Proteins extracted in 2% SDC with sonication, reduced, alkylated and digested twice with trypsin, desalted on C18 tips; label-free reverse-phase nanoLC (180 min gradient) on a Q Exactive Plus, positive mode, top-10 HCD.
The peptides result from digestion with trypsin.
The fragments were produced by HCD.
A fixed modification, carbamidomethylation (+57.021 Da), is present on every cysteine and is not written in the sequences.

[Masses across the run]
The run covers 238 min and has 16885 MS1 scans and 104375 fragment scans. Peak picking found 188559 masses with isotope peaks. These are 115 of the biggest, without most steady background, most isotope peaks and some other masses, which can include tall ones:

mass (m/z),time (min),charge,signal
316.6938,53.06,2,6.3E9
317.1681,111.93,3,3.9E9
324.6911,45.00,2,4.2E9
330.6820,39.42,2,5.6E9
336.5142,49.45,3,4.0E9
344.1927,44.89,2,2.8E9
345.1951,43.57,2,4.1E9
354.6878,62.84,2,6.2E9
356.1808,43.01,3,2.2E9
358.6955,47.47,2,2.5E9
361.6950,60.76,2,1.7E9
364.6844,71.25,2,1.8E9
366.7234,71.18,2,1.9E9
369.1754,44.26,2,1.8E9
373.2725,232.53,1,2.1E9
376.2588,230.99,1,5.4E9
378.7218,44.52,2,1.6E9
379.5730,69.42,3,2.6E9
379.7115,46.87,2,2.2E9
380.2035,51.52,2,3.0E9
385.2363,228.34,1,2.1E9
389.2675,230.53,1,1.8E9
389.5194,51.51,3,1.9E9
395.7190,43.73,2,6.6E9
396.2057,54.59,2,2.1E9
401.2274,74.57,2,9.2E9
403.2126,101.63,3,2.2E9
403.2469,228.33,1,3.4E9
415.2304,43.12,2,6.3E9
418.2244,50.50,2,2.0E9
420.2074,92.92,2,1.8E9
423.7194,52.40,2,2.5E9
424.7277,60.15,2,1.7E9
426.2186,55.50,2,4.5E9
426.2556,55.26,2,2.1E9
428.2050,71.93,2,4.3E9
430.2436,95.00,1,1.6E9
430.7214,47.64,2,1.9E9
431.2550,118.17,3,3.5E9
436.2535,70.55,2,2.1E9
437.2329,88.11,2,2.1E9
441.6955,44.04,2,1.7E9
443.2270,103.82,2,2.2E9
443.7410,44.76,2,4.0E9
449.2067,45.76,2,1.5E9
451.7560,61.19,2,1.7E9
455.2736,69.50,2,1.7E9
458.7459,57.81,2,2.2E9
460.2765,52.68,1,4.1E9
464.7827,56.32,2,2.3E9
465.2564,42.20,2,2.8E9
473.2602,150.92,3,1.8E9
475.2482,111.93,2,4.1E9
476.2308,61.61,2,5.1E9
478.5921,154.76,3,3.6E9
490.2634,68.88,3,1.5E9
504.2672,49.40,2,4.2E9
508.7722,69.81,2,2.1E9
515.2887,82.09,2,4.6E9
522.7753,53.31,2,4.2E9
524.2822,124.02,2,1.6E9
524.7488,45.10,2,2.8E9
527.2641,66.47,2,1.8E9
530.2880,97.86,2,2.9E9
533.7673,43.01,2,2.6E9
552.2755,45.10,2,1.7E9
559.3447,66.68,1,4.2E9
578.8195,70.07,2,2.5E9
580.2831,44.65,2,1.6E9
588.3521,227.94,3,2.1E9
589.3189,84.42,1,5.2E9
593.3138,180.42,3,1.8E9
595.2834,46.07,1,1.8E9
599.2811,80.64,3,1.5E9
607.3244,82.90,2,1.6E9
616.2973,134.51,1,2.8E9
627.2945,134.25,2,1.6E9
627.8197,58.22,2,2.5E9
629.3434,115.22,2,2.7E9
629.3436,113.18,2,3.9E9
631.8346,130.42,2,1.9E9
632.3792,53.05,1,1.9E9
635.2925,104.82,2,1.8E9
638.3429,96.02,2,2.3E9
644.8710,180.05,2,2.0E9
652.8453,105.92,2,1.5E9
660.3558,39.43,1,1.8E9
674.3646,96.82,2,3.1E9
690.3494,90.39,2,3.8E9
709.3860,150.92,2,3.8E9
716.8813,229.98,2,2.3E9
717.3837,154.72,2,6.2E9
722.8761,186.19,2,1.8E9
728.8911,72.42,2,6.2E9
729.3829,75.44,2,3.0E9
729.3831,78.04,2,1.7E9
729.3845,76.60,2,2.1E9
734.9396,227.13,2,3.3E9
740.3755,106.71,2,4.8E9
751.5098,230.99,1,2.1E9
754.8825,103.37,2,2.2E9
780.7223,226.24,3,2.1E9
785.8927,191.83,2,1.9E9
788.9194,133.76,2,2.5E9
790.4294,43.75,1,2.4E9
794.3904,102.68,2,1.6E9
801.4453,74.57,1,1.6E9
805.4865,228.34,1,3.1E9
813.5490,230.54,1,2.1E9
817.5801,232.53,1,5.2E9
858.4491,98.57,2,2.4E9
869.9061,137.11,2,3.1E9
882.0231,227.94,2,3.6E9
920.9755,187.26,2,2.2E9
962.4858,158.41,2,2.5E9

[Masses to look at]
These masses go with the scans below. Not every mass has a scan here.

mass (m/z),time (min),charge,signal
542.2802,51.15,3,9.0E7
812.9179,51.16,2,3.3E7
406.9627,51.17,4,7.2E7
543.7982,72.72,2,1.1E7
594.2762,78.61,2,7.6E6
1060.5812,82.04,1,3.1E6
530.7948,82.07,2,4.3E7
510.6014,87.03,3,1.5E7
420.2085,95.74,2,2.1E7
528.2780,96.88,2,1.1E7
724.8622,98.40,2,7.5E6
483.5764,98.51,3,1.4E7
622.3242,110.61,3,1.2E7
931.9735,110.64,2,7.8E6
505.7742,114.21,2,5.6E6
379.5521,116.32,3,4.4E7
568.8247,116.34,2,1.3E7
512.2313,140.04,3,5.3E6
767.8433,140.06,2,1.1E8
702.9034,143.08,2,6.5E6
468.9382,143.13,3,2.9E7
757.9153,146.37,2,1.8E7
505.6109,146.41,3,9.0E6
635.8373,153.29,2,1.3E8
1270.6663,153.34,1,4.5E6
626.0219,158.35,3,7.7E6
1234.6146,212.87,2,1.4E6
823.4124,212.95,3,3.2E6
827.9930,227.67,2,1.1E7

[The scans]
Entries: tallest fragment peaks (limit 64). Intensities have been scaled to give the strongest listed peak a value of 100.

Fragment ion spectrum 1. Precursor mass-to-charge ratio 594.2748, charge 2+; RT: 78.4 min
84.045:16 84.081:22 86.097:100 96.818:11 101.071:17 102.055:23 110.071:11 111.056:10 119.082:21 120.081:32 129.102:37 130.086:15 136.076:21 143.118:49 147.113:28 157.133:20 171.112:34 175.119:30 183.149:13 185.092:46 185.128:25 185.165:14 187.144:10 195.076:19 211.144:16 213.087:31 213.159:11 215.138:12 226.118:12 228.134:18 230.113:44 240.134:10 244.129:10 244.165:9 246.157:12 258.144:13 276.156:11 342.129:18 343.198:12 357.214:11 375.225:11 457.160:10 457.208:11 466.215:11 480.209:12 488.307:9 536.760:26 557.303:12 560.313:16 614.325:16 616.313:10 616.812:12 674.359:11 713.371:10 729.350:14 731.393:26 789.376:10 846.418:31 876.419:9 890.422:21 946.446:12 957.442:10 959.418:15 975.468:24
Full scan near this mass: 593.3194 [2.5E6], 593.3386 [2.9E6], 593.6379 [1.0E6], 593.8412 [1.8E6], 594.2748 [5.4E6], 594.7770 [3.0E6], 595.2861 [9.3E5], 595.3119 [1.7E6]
Proposed peptide: DPEDGADLVEK
Probability correct: 99%
Ions assigned: 86.097 [immonium L/I], 185.092 [a2], 129.102 [y1-H2O], 846.418 [y8], 213.087 [b2], 147.113 [y1], 536.760 [y10++], 731.393 [y7], 975.468 [y9], 102.055 [immonium E], 84.081 [immonium K-NH3], 195.076 [b2-H2O], 342.129 [b3], 84.045 [immonium E-H2O], 130.086 [y1-NH3], 258.144 [y2-H2O], 276.156 [y2], 357.214 [y3-H2O], 375.225 [y3], 957.442 [y9-H2O], 457.160 [b4], 488.307 [y4]

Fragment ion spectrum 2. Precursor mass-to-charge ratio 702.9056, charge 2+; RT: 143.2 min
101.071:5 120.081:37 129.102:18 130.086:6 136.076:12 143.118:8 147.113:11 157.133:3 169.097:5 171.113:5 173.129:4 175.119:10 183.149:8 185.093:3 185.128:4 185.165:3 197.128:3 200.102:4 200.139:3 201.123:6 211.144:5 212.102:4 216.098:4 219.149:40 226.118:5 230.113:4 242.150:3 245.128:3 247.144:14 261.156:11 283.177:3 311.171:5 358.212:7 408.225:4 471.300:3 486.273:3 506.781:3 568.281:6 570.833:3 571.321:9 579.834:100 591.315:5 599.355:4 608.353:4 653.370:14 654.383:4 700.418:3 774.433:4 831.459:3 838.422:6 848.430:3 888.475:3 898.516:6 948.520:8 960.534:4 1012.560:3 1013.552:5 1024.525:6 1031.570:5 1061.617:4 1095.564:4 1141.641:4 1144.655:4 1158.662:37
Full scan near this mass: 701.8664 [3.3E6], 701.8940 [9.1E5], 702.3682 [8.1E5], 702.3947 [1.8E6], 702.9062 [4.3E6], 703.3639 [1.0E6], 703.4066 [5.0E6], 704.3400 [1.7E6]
Proposed peptide: VFPISRPSLFNK
Probability correct: 99%
Ions assigned: 579.834 [y10++], 219.149 [a2], 120.081 [immonium F], 1158.662 [y10], 129.102 [y1-H2O], 247.144 [b2], 653.370 [y11++], 261.156 [y2], 147.113 [y1], 571.321 [y10-NH3++], 948.520 [y8], 183.149 [int(PI-CO)], 358.212 [int(FPI)], 130.086 [y1-NH3], 201.123 [int(IS)], 211.144 [int(PI)], 591.315 [y5-NH3], 173.129 [int(IS-CO)], 1061.617 [y9], 1141.641 [y10-NH3], 1144.655 [b10], 408.225 [y3], 245.128 [int(FP)], 570.833 [y10-H2O++], 700.418 [b6], 185.093 [int(PS)]

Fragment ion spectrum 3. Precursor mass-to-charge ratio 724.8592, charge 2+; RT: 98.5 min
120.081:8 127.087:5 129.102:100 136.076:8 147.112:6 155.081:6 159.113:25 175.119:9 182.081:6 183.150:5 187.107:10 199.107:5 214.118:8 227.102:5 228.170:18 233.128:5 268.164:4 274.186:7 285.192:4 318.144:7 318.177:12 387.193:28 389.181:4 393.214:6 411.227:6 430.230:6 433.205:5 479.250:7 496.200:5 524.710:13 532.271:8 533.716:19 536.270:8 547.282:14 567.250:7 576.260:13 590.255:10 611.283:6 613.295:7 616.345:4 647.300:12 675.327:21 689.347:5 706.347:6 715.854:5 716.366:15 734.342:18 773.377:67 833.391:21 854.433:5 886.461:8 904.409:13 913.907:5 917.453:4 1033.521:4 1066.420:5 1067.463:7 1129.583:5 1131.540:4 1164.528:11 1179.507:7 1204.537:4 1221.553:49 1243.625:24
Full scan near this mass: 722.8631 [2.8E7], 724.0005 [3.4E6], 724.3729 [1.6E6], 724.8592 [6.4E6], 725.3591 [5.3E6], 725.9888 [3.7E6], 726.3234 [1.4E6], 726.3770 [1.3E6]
Proposed peptide: VKGPYAWDVDGNK
Probability correct: 99%
Ions assigned: 129.102 [y1-H2O], 1221.553 [y11], 833.391 [y7], 675.327 [y12++], 228.170 [b2], 904.409 [y8], 318.177 [y3], 647.300 [y6], 1164.528 [y10], 136.076 [immonium Y], 532.271 [y5], 1067.463 [y9], 318.144 [int(GPY)], 147.112 [y1], 611.283 [y11++], 433.205 [y4], 715.854 [parent-H2O++], 285.192 [b3], 389.181 [int(GPYA)], 1131.540 [b10], 917.453 [b8], 268.164 [b3-NH3], 1204.537 [y11-NH3], 616.345 [b6]

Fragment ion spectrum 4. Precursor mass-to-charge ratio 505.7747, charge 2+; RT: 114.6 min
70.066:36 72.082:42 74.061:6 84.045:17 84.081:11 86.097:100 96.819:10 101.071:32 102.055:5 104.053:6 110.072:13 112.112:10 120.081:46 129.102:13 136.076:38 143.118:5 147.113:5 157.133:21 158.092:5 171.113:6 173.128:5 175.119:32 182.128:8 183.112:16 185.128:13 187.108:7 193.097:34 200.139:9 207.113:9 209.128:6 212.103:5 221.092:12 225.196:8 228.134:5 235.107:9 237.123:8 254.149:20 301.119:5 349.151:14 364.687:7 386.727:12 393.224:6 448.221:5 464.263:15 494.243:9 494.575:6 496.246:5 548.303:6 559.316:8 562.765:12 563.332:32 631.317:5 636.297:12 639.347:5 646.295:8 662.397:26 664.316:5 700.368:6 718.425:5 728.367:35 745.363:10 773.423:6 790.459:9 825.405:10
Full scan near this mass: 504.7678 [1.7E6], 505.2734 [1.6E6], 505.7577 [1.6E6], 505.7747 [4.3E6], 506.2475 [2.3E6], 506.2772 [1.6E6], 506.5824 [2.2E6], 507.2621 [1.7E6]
Proposed peptide: GYQVVAFAR
Probability correct: 99%
Ions assigned: 120.081 [immonium F], 72.082 [immonium V], 136.076 [immonium Y], 193.097 [a2], 175.119 [y1], 101.071 [immonium Q], 563.332 [y5], 662.397 [y6], 84.045 [immonium Q-NH3], 464.263 [y4], 349.151 [b3], 221.092 [b2], 790.459 [y7], 773.423 [y7-NH3], 393.224 [y3], 448.221 [b4], 158.092 [y1-NH3]

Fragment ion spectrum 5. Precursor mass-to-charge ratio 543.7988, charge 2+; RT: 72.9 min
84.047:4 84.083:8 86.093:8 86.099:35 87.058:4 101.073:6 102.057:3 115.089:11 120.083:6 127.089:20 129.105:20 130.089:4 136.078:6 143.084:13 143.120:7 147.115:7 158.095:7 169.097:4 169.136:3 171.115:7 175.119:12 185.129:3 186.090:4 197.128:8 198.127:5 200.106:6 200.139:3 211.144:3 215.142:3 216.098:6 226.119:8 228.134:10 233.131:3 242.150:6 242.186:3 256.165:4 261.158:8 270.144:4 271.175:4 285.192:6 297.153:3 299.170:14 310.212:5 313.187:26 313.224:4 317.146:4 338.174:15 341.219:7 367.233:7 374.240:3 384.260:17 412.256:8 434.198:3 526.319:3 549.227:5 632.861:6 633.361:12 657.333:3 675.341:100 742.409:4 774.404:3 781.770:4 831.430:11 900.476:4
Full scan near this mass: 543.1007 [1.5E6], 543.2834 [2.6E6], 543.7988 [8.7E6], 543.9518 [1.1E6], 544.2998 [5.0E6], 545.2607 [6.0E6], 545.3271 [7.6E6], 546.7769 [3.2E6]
Proposed peptide: AALGVPTGSASR
Probability correct: 75%
Ions assigned: 675.341 [y7], 86.099 [immonium L/I], 313.187 [b4], 384.260 [a5], 338.174 [y7++], 143.084 [b2], 175.119 [y1], 831.430 [y9], 197.128 [int(VP)], 412.256 [b5], 341.219 [int(ALGV)], 367.233 [int(LGVP)], 158.095 [y1-NH3], 216.098 [int(GSA)], 285.192 [a4], 242.150 [int(ALG)], 317.146 [int(TGSA)], 256.165 [b3], 657.333 [y7-H2O], 774.404 [y8], 185.129 [int(AL)]

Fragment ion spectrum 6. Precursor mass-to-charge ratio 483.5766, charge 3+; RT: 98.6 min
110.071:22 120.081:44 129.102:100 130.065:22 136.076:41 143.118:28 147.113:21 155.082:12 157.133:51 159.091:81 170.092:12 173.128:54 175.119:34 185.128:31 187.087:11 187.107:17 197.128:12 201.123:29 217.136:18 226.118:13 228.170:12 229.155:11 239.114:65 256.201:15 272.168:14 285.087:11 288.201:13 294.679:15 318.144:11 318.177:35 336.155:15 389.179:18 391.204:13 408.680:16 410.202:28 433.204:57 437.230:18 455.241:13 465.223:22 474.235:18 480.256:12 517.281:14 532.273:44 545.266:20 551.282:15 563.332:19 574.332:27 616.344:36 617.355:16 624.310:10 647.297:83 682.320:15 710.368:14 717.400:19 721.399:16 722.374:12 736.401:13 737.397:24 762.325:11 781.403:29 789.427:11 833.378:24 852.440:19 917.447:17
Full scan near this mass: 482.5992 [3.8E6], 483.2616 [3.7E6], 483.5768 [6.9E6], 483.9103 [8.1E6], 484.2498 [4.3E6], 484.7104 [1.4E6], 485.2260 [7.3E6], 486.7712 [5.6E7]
Same neutral mass as scan 3, in a different charge state and at about the same time. The peaks in common include scan 3's b6, b8, y1, y3, y4, y5, y6 and y7.
Proposed peptide: VKGPYAWDVDGNK
Probability correct: 99%
Ions assigned: 129.102 [y1-H2O], 647.297 [y6], 159.091 [immonium W], 433.204 [y4], 532.273 [y5], 136.076 [immonium Y], 616.344 [b6], 318.177 [y3], 833.378 [y7], 147.113 [y1], 389.179 [int(GPYA)], 917.447 [b8], 408.680 [y7-NH3++], 228.170 [b2], 318.144 [int(GPY)]

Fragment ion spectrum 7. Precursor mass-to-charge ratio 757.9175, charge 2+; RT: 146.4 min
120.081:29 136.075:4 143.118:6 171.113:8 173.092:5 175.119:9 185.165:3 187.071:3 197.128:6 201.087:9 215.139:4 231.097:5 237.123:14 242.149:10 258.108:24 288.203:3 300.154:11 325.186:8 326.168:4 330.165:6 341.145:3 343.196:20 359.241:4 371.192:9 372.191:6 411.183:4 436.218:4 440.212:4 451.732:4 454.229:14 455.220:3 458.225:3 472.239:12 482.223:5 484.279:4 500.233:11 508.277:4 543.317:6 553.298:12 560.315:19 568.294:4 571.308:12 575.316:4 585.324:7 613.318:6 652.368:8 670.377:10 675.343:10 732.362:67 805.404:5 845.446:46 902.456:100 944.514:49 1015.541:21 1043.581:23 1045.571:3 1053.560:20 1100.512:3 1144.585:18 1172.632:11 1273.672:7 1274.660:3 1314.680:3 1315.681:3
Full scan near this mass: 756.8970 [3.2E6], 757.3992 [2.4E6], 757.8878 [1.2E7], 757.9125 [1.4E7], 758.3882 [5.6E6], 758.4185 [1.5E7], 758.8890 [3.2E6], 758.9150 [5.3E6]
Proposed peptide: GALTEVVIGDGNTLR
Probability correct: 90%
Ions assigned: 732.362 [y7], 944.514 [y9], 845.446 [y8], 1043.581 [y10], 343.196 [b4], 560.315 [y5], 454.229 [b5-H2O], 571.308 [b6], 472.239 [b5], 553.298 [b6-H2O], 1172.632 [y11], 670.377 [b7], 242.149 [b3], 675.343 [y6], 175.119 [y1], 325.186 [b4-H2O], 171.113 [int(IG)], 652.368 [b7-H2O], 1273.672 [y12], 330.165 [int(TEV)], 197.128 [int(LT-H2O)], 143.118 [int(IG-CO)], 231.097 [int(TE)], 215.139 [int(LT)], 288.203 [y2]
Likely interfering peptide: AEGLELPTETDALR (2+), giving 201.087 [b2], 258.108 [b3], 359.241 [y3], 371.192 [b4], 500.233 [b5], 575.316 [y5], 613.318 [b6], 805.404 [y7], 902.456 [y8], 1015.541 [y9], 1144.585 [y10], 1314.680 [y12]

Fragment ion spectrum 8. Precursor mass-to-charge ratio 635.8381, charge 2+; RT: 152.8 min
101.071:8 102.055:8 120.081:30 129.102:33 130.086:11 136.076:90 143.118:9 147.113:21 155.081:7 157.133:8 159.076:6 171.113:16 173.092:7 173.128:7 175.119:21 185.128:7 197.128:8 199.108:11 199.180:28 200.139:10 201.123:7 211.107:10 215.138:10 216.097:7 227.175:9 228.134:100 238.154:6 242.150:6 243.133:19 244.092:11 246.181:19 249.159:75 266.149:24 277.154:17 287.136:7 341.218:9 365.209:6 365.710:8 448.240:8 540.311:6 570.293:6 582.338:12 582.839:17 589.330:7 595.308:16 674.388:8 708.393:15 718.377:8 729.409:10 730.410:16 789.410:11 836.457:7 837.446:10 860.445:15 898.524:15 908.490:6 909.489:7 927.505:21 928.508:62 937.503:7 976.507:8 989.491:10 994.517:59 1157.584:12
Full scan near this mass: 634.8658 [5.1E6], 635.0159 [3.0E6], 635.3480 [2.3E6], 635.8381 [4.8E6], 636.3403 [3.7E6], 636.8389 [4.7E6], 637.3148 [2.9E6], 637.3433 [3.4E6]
Proposed peptide: LYGTQLFSDVK
Probability correct: 99%
Ions assigned: 136.076 [immonium Y], 249.159 [a2], 994.517 [y9], 129.102 [y1-H2O], 120.081 [immonium F], 147.113 [y1], 246.181 [y2], 277.154 [b2], 595.308 [y5], 708.393 [y6], 1157.584 [y10], 130.086 [y1-NH3], 448.240 [y4], 976.507 [y9-H2O], 101.071 [immonium Q], 937.503 [y8], 836.457 [y7], 287.136 [int(GTQ)], 570.293 [y10-H2O++]

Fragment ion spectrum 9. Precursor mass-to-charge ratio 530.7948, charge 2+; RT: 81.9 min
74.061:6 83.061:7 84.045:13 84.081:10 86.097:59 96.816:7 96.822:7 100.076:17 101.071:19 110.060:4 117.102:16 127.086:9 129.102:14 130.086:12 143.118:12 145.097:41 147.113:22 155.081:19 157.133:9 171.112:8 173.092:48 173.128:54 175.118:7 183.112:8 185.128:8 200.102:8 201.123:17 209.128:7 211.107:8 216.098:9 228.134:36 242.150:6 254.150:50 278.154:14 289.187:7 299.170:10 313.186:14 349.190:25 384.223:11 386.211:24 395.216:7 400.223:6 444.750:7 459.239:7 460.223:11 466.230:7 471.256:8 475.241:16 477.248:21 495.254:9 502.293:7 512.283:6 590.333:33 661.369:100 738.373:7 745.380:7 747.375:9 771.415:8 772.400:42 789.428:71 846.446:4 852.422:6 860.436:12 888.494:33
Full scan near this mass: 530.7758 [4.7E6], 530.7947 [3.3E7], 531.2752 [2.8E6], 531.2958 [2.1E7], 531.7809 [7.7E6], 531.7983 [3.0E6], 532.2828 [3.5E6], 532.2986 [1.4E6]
Proposed peptide: ATVQAIQAMK
Probability correct: 99%
Ions assigned: 661.369 [y6], 789.428 [y7], 86.097 [immonium L/I], 173.128 [int(TV-CO)], 254.150 [b3-H2O], 173.092 [b2], 772.400 [y7-NH3], 145.097 [a2], 228.134 [int(VQ)], 888.494 [y8], 590.333 [y5], 349.190 [y3], 147.113 [y1], 477.248 [y4], 155.081 [b2-H2O], 101.071 [immonium Q], 201.123 [int(TV)], 129.102 [y1-H2O], 313.186 [int(QAI)], 278.154 [y2], 84.045 [immonium Q-NH3], 130.086 [y1-NH3], 384.223 [int(AIQA)], 460.223 [y4-NH3], 84.081 [immonium K-NH3], 299.170 [int(VQA)], 157.133 [int(AI-CO)], 200.102 [int(QA)], 183.112 [int(TV-H2O)], 185.128 [int(AI)], 471.256 [b5], 444.750 [y8++], 459.239 [y4-H2O], 395.216 [y7++], 74.061 [immonium T], 242.150 [int(IQ)], 400.223 [b4]

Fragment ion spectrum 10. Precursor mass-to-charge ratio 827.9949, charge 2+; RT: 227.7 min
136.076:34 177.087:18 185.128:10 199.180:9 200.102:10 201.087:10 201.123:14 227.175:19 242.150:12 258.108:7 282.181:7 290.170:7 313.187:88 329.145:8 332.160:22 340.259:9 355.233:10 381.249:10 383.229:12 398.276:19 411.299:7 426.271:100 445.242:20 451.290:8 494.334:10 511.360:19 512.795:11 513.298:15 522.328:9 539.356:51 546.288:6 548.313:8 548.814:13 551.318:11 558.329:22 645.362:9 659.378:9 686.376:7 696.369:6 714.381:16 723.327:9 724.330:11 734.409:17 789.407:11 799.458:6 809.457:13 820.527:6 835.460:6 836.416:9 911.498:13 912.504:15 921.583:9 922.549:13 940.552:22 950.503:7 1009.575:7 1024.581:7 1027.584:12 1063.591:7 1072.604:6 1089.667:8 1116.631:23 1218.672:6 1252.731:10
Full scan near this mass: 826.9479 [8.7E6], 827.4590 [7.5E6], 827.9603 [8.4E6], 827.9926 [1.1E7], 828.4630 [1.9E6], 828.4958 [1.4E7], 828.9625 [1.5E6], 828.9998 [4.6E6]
Proposed peptide: IAQLIPLATPAYLLSA
Probability correct: 99%
Ions assigned: 426.271 [b4], 313.187 [b3], 539.356 [b5], 136.076 [immonium Y], 1116.631 [y11], 558.329 [int(PAYLL)], 332.160 [int(PAY)], 445.242 [int(PAYL)], 398.276 [a4], 227.175 [int(LI)], 511.360 [a5], 177.087 [y2], 734.409 [y7], 201.123 [int(LS)], 242.150 [int(QL)], 383.229 [int(PLAT)], 551.318 [int(PLATPA)], 200.102 [int(AQ)], 1252.731 [b12], 185.128 [b2], 355.233 [int(QLI)], 199.180 [int(LI-CO)], 522.328 [b5-NH3], 921.583 [b9], 645.362 [int(PAYLLS)], 548.313 [y5-H2O], 1089.667 [b11], 282.181 [int(PLA)], 290.170 [y3], 820.527 [b8], 835.460 [y8]

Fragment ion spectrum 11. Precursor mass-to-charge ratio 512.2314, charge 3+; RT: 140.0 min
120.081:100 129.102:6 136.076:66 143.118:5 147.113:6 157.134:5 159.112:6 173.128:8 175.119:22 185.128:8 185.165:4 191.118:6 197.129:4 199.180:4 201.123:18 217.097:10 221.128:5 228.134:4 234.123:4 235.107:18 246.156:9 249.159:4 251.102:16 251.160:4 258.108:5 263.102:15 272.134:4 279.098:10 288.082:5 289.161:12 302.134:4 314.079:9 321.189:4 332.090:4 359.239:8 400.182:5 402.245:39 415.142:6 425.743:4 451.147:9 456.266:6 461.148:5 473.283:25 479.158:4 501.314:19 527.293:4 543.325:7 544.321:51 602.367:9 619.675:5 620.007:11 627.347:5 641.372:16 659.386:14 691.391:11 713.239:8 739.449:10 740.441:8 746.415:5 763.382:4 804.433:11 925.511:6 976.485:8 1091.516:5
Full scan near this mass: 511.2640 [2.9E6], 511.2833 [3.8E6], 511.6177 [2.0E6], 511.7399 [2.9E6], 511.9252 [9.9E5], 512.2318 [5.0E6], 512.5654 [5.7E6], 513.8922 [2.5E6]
Proposed peptide: FDYDGDYGTVLNR
Probability correct: 99%
Ions assigned: 120.081 [immonium F], 136.076 [immonium Y], 402.245 [y3], 175.119 [y1], 501.314 [y4], 201.123 [int(TV)], 235.107 [a2], 251.102 [int(DY-CO)], 641.372 [y6-H2O], 263.102 [b2], 659.386 [y6], 289.161 [y2], 804.433 [y7-H2O], 279.098 [int(DY)], 451.147 [int(DYDG)], 602.367 [y5], 713.239 [b6], 976.485 [y9-H2O], 173.128 [int(TV-CO)], 1091.516 [y10-H2O], 288.082 [int(DGD)], 272.134 [y2-NH3], 228.134 [int(LN)], 251.160 [y4++], 321.189 [y6-H2O++]

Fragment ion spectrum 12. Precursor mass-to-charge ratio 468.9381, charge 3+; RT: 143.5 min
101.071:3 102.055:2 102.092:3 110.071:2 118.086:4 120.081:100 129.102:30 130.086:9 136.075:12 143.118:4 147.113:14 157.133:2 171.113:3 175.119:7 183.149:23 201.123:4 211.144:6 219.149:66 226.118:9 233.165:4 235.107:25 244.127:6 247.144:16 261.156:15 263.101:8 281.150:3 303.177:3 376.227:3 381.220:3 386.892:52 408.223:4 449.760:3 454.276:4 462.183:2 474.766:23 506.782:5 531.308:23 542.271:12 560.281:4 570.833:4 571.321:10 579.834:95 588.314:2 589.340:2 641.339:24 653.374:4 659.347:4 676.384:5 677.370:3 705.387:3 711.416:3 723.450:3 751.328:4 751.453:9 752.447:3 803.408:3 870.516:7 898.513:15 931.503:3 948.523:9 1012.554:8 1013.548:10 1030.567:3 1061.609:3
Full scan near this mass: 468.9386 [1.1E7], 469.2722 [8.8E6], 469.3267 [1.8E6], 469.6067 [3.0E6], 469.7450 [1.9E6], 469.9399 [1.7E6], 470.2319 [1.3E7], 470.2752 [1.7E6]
The same neutral mass as scan 2, at another charge and at about the same time. The peaks in common include scan 2's b2, y1, y2, y3, y8, y9, y10++ and y11++.
Proposed peptide: VFPISRPSLFNK
Probability correct: 99%
Ions assigned: 120.081 [immonium F], 579.834 [y10++], 219.149 [a2], 386.892 [y10+++], 129.102 [y1-H2O], 531.308 [y9++], 183.149 [int(PI-CO)], 474.766 [y8++], 247.144 [b2], 261.156 [y2], 147.113 [y1], 571.321 [y10-NH3++], 130.086 [y1-NH3], 948.523 [y8], 211.144 [int(PI)], 244.127 [y2-NH3], 408.223 [y3], 570.833 [y10-H2O++], 454.276 [int(PISR)], 653.374 [y11++], 201.123 [int(IS)], 705.387 [y6], 931.503 [y8-NH3], 1061.609 [y9]

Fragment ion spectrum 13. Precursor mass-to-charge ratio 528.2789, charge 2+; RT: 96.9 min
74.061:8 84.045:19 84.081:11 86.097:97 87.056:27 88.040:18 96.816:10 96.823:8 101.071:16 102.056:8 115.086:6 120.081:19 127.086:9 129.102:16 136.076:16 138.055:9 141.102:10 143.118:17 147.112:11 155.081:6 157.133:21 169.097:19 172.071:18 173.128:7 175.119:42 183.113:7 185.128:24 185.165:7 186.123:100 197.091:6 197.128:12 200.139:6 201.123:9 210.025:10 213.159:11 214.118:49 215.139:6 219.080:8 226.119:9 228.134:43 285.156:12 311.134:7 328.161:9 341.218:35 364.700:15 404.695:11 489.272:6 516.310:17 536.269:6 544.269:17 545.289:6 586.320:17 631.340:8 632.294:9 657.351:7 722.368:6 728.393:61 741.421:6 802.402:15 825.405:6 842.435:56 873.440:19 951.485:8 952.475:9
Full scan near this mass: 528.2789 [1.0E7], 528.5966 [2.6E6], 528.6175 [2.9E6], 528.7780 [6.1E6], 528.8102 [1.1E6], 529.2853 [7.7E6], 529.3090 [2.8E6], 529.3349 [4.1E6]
Proposed peptide: NVNPDLLDR
Probability correct: 99%
Ions assigned: 186.123 [a2], 86.097 [immonium L/I], 728.393 [y6], 842.435 [y7], 214.118 [b2], 175.119 [y1], 87.056 [a1], 88.040 [immonium D], 516.310 [y4], 364.700 [y6++], 328.161 [b3], 631.340 [y5], 311.134 [b3-NH3], 197.091 [b2-NH3], 825.405 [y7-NH3]

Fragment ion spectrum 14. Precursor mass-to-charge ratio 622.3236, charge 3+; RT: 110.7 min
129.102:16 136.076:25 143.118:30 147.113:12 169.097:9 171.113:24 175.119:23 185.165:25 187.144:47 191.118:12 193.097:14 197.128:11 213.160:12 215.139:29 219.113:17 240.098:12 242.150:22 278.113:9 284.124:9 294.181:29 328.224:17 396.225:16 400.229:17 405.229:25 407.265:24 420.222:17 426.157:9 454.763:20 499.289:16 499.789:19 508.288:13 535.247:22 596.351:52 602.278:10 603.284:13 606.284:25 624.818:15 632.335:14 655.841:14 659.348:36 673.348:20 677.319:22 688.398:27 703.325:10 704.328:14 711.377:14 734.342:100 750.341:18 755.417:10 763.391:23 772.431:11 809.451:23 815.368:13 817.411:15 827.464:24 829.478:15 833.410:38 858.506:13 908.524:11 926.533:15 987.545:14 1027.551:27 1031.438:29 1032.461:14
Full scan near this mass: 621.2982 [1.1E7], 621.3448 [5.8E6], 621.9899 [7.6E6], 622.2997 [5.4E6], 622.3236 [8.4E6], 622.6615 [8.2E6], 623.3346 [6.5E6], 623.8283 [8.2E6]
Proposed peptide: AFVEAPPPGQSADPVPQR as its M+2 isotope
Probability correct: 90%
Ions assigned: 596.351 [y5], 175.119 [y1], 673.348 [y13++], 219.113 [b2], 400.229 [y3], 624.818 [y12++], 711.377 [y6], 191.118 [a2]

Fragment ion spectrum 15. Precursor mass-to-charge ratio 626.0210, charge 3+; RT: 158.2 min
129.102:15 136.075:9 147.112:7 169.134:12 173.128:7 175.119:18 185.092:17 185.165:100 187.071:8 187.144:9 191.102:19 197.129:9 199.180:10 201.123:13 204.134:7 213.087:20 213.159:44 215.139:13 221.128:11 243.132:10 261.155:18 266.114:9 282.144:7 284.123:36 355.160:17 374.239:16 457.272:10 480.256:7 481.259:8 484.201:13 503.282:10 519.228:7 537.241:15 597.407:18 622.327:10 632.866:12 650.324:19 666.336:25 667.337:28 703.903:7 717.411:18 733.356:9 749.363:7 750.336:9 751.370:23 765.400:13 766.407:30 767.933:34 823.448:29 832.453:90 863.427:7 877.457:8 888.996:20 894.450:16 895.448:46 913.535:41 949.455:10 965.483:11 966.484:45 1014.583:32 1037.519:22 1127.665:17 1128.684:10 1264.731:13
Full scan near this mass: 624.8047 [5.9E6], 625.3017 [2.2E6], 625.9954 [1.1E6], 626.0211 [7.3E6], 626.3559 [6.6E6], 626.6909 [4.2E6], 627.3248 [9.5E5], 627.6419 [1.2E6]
Proposed peptide: VLEGAAAHLTPVTLELGGK
Probability correct: 99%
Ions assigned: 185.165 [a2], 832.453 [y17++], 213.159 [b2], 913.535 [y9], 767.933 [y16++], 1014.583 [y10], 823.448 [y17-H2O++], 888.996 [y18++], 261.155 [y3], 717.411 [y7], 1127.665 [y11], 374.239 [y4], 129.102 [y1-H2O], 201.123 [int(VT)], 215.139 [int(LT)], 1264.731 [y12], 632.866 [y12++], 169.134 [int(PV-CO)], 457.272 [y9++], 503.282 [y5], 243.132 [int(LE)], 197.129 [int(PV)], 187.144 [int(LT-CO)], 187.071 [int(EG)], 173.128 [int(VT-CO)], 147.112 [y1], 204.134 [y2], 703.903 [y14++]
Likely interfering peptide: DPAAEVWTGFR (2+), giving 175.119 [y1], 213.087 [b2], 284.123 [b3], 355.160 [b4], 480.256 [y4], 484.201 [b5], 666.336 [y5], 765.400 [y6], 894.450 [y7], 965.483 [y8]

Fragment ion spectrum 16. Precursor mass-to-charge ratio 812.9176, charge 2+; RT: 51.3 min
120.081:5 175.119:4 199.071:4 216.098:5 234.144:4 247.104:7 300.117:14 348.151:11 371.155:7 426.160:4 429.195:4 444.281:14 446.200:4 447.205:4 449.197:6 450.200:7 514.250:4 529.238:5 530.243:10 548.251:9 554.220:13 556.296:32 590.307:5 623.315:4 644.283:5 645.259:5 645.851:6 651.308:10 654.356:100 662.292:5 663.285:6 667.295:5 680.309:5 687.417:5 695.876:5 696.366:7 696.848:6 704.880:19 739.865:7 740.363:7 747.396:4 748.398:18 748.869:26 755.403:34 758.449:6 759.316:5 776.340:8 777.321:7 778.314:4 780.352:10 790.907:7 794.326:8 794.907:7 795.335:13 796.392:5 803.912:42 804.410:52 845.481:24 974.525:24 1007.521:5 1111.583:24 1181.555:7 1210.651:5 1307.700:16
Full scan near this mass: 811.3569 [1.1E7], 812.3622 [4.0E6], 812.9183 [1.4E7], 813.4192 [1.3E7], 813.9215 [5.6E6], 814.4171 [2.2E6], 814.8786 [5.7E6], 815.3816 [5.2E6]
Proposed peptide: DTTPVHESASRPLSK
Probability correct: 99%
Ions assigned: 654.356 [y12++], 804.410 [parent-NH3++], 803.912 [parent-H2O++], 755.403 [y14++], 556.296 [y10++], 1111.583 [y10], 974.525 [y9], 845.481 [y8], 704.880 [y13++], 1307.700 [y12], 444.281 [y4], 300.117 [b3-H2O], 651.308 [b6], 780.352 [b7], 740.363 [b14++ M+1], 696.366 [y13-NH3++], 1181.555 [b11], 739.865 [b14++], 758.449 [y7], 687.417 [y6], 695.876 [y13-H2O++], 1210.651 [y11], 199.071 [b2-H2O], 623.315 [a6], 234.144 [y2], 514.250 [b5]

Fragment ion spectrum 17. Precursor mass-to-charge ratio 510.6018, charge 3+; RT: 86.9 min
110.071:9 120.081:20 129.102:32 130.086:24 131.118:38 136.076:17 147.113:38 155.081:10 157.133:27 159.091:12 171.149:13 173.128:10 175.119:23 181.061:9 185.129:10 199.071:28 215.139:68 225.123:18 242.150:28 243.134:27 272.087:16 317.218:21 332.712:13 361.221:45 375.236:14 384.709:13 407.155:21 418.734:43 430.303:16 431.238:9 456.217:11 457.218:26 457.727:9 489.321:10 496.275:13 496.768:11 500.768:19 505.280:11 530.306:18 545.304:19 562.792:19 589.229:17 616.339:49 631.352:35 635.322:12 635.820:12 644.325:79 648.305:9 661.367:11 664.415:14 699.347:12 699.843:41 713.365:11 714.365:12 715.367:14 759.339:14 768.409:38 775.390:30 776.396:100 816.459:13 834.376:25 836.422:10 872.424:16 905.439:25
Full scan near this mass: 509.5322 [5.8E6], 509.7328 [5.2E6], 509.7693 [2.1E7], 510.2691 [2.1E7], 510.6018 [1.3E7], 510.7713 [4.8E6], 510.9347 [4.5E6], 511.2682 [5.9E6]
Proposed peptide: no confident match

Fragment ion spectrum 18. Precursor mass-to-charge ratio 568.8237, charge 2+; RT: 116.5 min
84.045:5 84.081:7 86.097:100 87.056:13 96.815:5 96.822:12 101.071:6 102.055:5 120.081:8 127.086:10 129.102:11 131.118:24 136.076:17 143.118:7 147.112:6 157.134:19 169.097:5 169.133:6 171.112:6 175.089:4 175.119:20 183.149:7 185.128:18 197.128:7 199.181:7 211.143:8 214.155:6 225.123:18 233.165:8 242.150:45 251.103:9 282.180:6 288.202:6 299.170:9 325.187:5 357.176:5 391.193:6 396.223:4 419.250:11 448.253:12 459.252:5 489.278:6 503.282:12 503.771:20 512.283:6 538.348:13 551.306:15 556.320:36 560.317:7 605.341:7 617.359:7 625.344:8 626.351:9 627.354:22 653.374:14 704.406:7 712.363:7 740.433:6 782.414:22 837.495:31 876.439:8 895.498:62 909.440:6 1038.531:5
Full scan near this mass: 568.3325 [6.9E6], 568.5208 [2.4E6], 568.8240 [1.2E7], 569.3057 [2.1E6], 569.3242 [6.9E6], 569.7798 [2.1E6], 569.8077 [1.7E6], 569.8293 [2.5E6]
Proposed peptide: LQLEDHLLR
Probability correct: 99%
Ions assigned: 86.097 [immonium L/I], 895.498 [y7], 242.150 [b2], 782.414 [y6], 503.771 [y8-NH3++], 175.119 [y1], 225.123 [b2-NH3], 653.374 [y5], 538.348 [y4], 503.282 [y8-H2O++], 448.253 [y7++], 288.202 [y2], 512.283 [y8++], 101.071 [immonium Q], 214.155 [a2], 84.045 [immonium E-H2O], 102.055 [immonium E]

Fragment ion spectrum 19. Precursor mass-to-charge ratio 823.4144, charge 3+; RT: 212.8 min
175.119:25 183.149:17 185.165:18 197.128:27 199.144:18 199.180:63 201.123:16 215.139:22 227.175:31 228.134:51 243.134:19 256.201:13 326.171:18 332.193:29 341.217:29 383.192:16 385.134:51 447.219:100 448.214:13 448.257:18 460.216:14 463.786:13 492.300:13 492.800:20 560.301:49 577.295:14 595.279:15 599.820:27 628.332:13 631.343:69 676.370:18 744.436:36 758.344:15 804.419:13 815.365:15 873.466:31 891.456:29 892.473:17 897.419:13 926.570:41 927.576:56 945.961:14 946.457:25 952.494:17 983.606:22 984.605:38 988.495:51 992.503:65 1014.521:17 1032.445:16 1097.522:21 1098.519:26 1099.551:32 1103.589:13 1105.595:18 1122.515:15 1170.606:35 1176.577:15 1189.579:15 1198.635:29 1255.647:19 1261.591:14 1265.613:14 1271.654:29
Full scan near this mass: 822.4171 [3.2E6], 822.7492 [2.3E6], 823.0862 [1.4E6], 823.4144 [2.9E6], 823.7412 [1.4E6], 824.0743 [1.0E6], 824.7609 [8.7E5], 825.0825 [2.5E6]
Proposed peptide: VIPQQGEFYGGWITSQVEGPFK as its M+1 isotope
Probability correct: 90%
Ions assigned: 992.503 [y9], 891.456 [y8], 676.370 [y6], 185.165 [a2], 448.257 [y4], 1105.595 [y10], 1176.577 [b11], 577.295 [y5], 804.419 [y7]

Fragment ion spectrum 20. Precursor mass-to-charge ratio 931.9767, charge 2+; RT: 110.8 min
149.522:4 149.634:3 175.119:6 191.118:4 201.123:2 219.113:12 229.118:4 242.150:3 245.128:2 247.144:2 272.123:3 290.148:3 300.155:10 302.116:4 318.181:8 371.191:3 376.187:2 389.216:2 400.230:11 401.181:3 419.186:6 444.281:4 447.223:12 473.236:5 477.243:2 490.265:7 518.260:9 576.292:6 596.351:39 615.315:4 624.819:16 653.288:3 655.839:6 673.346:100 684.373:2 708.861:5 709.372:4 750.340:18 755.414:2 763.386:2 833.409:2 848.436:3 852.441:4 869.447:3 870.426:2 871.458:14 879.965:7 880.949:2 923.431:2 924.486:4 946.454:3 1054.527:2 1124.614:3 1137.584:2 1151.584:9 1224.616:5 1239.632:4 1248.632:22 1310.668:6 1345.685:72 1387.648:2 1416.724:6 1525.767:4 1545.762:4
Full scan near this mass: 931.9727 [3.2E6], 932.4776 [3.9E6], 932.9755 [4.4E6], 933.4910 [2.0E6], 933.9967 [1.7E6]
Proposed peptide: AFVEAPPPGQSADPVPQR
Probability correct: 99%
Ions assigned: 673.346 [y13++], 1345.685 [y13], 596.351 [y5], 1248.632 [y12], 624.819 [y12++], 219.113 [b2], 447.223 [b4], 400.230 [y3], 300.155 [int(VEA)], 518.260 [b5], 1151.584 [y11], 318.181 [b3], 490.265 [a5], 175.119 [y1], 576.292 [y11++], 1416.724 [y14], 708.861 [y14++], 615.315 [b6], 191.118 [a2], 229.118 [int(VE)], 1545.762 [y15], 869.447 [y8], 848.436 [b9-H2O], 376.187 [int(FVE)], 247.144 [int(FV)], 1054.527 [y10], 201.123 [int(VE-CO)], 477.243 [int(PPPGQ)]

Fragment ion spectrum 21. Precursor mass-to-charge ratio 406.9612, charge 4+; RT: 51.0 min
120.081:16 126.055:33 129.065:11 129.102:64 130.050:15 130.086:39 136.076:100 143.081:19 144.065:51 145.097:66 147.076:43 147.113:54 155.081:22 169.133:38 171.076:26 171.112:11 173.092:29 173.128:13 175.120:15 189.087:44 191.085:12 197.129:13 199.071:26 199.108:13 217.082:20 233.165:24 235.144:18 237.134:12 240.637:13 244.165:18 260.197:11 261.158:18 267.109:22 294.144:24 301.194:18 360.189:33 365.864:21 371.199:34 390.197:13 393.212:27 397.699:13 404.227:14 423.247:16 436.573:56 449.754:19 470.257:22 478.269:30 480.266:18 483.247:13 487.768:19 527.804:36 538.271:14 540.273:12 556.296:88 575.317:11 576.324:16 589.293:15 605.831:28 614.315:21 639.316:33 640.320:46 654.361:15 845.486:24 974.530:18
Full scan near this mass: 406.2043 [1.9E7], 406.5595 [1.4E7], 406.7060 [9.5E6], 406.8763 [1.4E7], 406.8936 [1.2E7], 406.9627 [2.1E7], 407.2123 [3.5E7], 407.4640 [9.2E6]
The same neutral mass as scan 16, at another charge and at about the same time. Recurring here: that scan's y8, y9, y10++ and y12++.
Proposed peptide: DTTPVHESASRPLSK
Probability correct: 98%
Ions assigned: 556.296 [y10++], 129.102 [y1-H2O], 436.573 [y12+++], 147.113 [y1], 189.087 [a2], 130.086 [y1-NH3], 371.199 [y10+++], 605.831 [y11++], 199.071 [b2-H2O], 845.486 [y8], 470.257 [y13+++], 217.082 [b2], 487.768 [y9++], 974.530 [y9], 423.247 [y8++], 654.361 [y12++], 404.227 [y11+++]

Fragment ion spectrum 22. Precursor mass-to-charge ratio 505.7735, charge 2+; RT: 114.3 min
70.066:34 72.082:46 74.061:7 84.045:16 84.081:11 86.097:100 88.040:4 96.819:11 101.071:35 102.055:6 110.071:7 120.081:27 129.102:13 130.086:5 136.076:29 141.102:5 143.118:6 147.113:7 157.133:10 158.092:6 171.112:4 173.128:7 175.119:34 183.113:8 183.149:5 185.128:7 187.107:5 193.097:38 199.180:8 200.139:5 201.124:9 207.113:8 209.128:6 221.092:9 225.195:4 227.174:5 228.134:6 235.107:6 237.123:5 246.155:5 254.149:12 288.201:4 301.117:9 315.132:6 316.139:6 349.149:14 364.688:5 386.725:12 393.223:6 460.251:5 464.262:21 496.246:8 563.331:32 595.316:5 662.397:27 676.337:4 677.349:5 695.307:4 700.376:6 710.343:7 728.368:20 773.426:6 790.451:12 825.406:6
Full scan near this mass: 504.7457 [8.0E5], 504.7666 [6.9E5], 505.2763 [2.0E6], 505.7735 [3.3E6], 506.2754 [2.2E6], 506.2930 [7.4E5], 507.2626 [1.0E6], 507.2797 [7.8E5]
The same precursor as scan 4 and at about the same time. Shared peaks include scan 4's b2, b3, y1, y3, y4, y5, y6 and y7.
Proposed peptide: GYQVVAFAR
Probability correct: 99%
Ions assigned: 72.082 [immonium V], 193.097 [a2], 101.071 [immonium Q], 175.119 [y1], 563.331 [y5], 136.076 [immonium Y], 662.397 [y6], 120.081 [immonium F], 464.262 [y4], 84.045 [immonium Q-NH3], 349.149 [b3], 790.451 [y7], 221.092 [b2], 158.092 [y1-NH3], 393.223 [y3], 773.426 [y7-NH3], 246.155 [y2]

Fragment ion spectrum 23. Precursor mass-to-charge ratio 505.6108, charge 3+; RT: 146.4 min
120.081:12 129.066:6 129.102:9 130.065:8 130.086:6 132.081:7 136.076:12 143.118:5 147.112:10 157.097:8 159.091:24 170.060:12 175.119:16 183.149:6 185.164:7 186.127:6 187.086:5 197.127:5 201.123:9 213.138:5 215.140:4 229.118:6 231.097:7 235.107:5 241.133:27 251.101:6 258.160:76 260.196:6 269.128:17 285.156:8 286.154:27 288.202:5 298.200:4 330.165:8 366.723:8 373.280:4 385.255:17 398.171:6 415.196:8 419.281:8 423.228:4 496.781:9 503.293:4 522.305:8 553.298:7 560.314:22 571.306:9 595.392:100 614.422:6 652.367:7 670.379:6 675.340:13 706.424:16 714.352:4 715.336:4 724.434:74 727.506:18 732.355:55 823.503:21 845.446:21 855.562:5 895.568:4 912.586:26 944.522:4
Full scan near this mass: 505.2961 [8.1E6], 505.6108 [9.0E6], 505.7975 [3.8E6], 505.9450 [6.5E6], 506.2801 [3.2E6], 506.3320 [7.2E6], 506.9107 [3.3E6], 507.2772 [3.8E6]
The same neutral mass as scan 7, in a different charge state and at about the same time. Recurring here: that scan's b7, y1, y2, y5, y6, y7, y8 and y9.
Proposed peptide: GALTEVVIGDGNTLR
Probability correct: 99%
Ions assigned: 732.355 [y7], 560.314 [y5], 845.446 [y8], 175.119 [y1], 675.340 [y6], 571.306 [b6], 330.165 [int(TEV)], 553.298 [b6-H2O], 652.367 [b7-H2O], 129.066 [b2], 670.379 [b7], 288.202 [y2], 714.352 [y7-H2O], 944.522 [y9], 503.293 [y4], 423.228 [y8++], 715.336 [y7-NH3]
Likely interfering peptide: WVEPLPLR (2+), giving 286.154 [b2], 385.255 [y3], 415.196 [b3], 595.392 [y5], 724.434 [y6], 823.503 [y7]

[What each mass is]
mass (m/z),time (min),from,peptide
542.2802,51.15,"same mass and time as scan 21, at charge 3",DTTPVHESASRPLSK
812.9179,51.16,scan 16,DTTPVHESASRPLSK
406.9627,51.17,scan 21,DTTPVHESASRPLSK
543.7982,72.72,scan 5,AALGVPTGSASR (uncertain)
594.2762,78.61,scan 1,DPEDGADLVEK
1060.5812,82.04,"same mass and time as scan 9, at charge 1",ATVQAIQAMK
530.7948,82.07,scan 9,ATVQAIQAMK
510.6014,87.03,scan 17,no label
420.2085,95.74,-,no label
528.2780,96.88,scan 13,NVNPDLLDR
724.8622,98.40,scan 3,VKGPYAWDVDGNK
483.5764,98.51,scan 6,VKGPYAWDVDGNK
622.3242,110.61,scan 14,AFVEAPPPGQSADPVPQR as its M+2 isotope
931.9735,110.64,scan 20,AFVEAPPPGQSADPVPQR
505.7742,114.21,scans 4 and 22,GYQVVAFAR
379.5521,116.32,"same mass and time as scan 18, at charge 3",LQLEDHLLR
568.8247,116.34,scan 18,LQLEDHLLR
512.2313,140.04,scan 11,FDYDGDYGTVLNR
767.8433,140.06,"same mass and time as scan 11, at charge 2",FDYDGDYGTVLNR
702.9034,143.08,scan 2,VFPISRPSLFNK
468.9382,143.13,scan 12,VFPISRPSLFNK
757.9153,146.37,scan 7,GALTEVVIGDGNTLR
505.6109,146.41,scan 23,GALTEVVIGDGNTLR
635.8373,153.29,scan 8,LYGTQLFSDVK
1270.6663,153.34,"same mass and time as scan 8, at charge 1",LYGTQLFSDVK
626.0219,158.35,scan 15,VLEGAAAHLTPVTLELGGK
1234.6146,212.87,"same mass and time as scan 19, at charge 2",VIPQQGEFYGGWITSQVEGPFK as its M+1 isotope
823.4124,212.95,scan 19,VIPQQGEFYGGWITSQVEGPFK as its M+1 isotope
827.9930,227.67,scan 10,IAQLIPLATPAYLLSA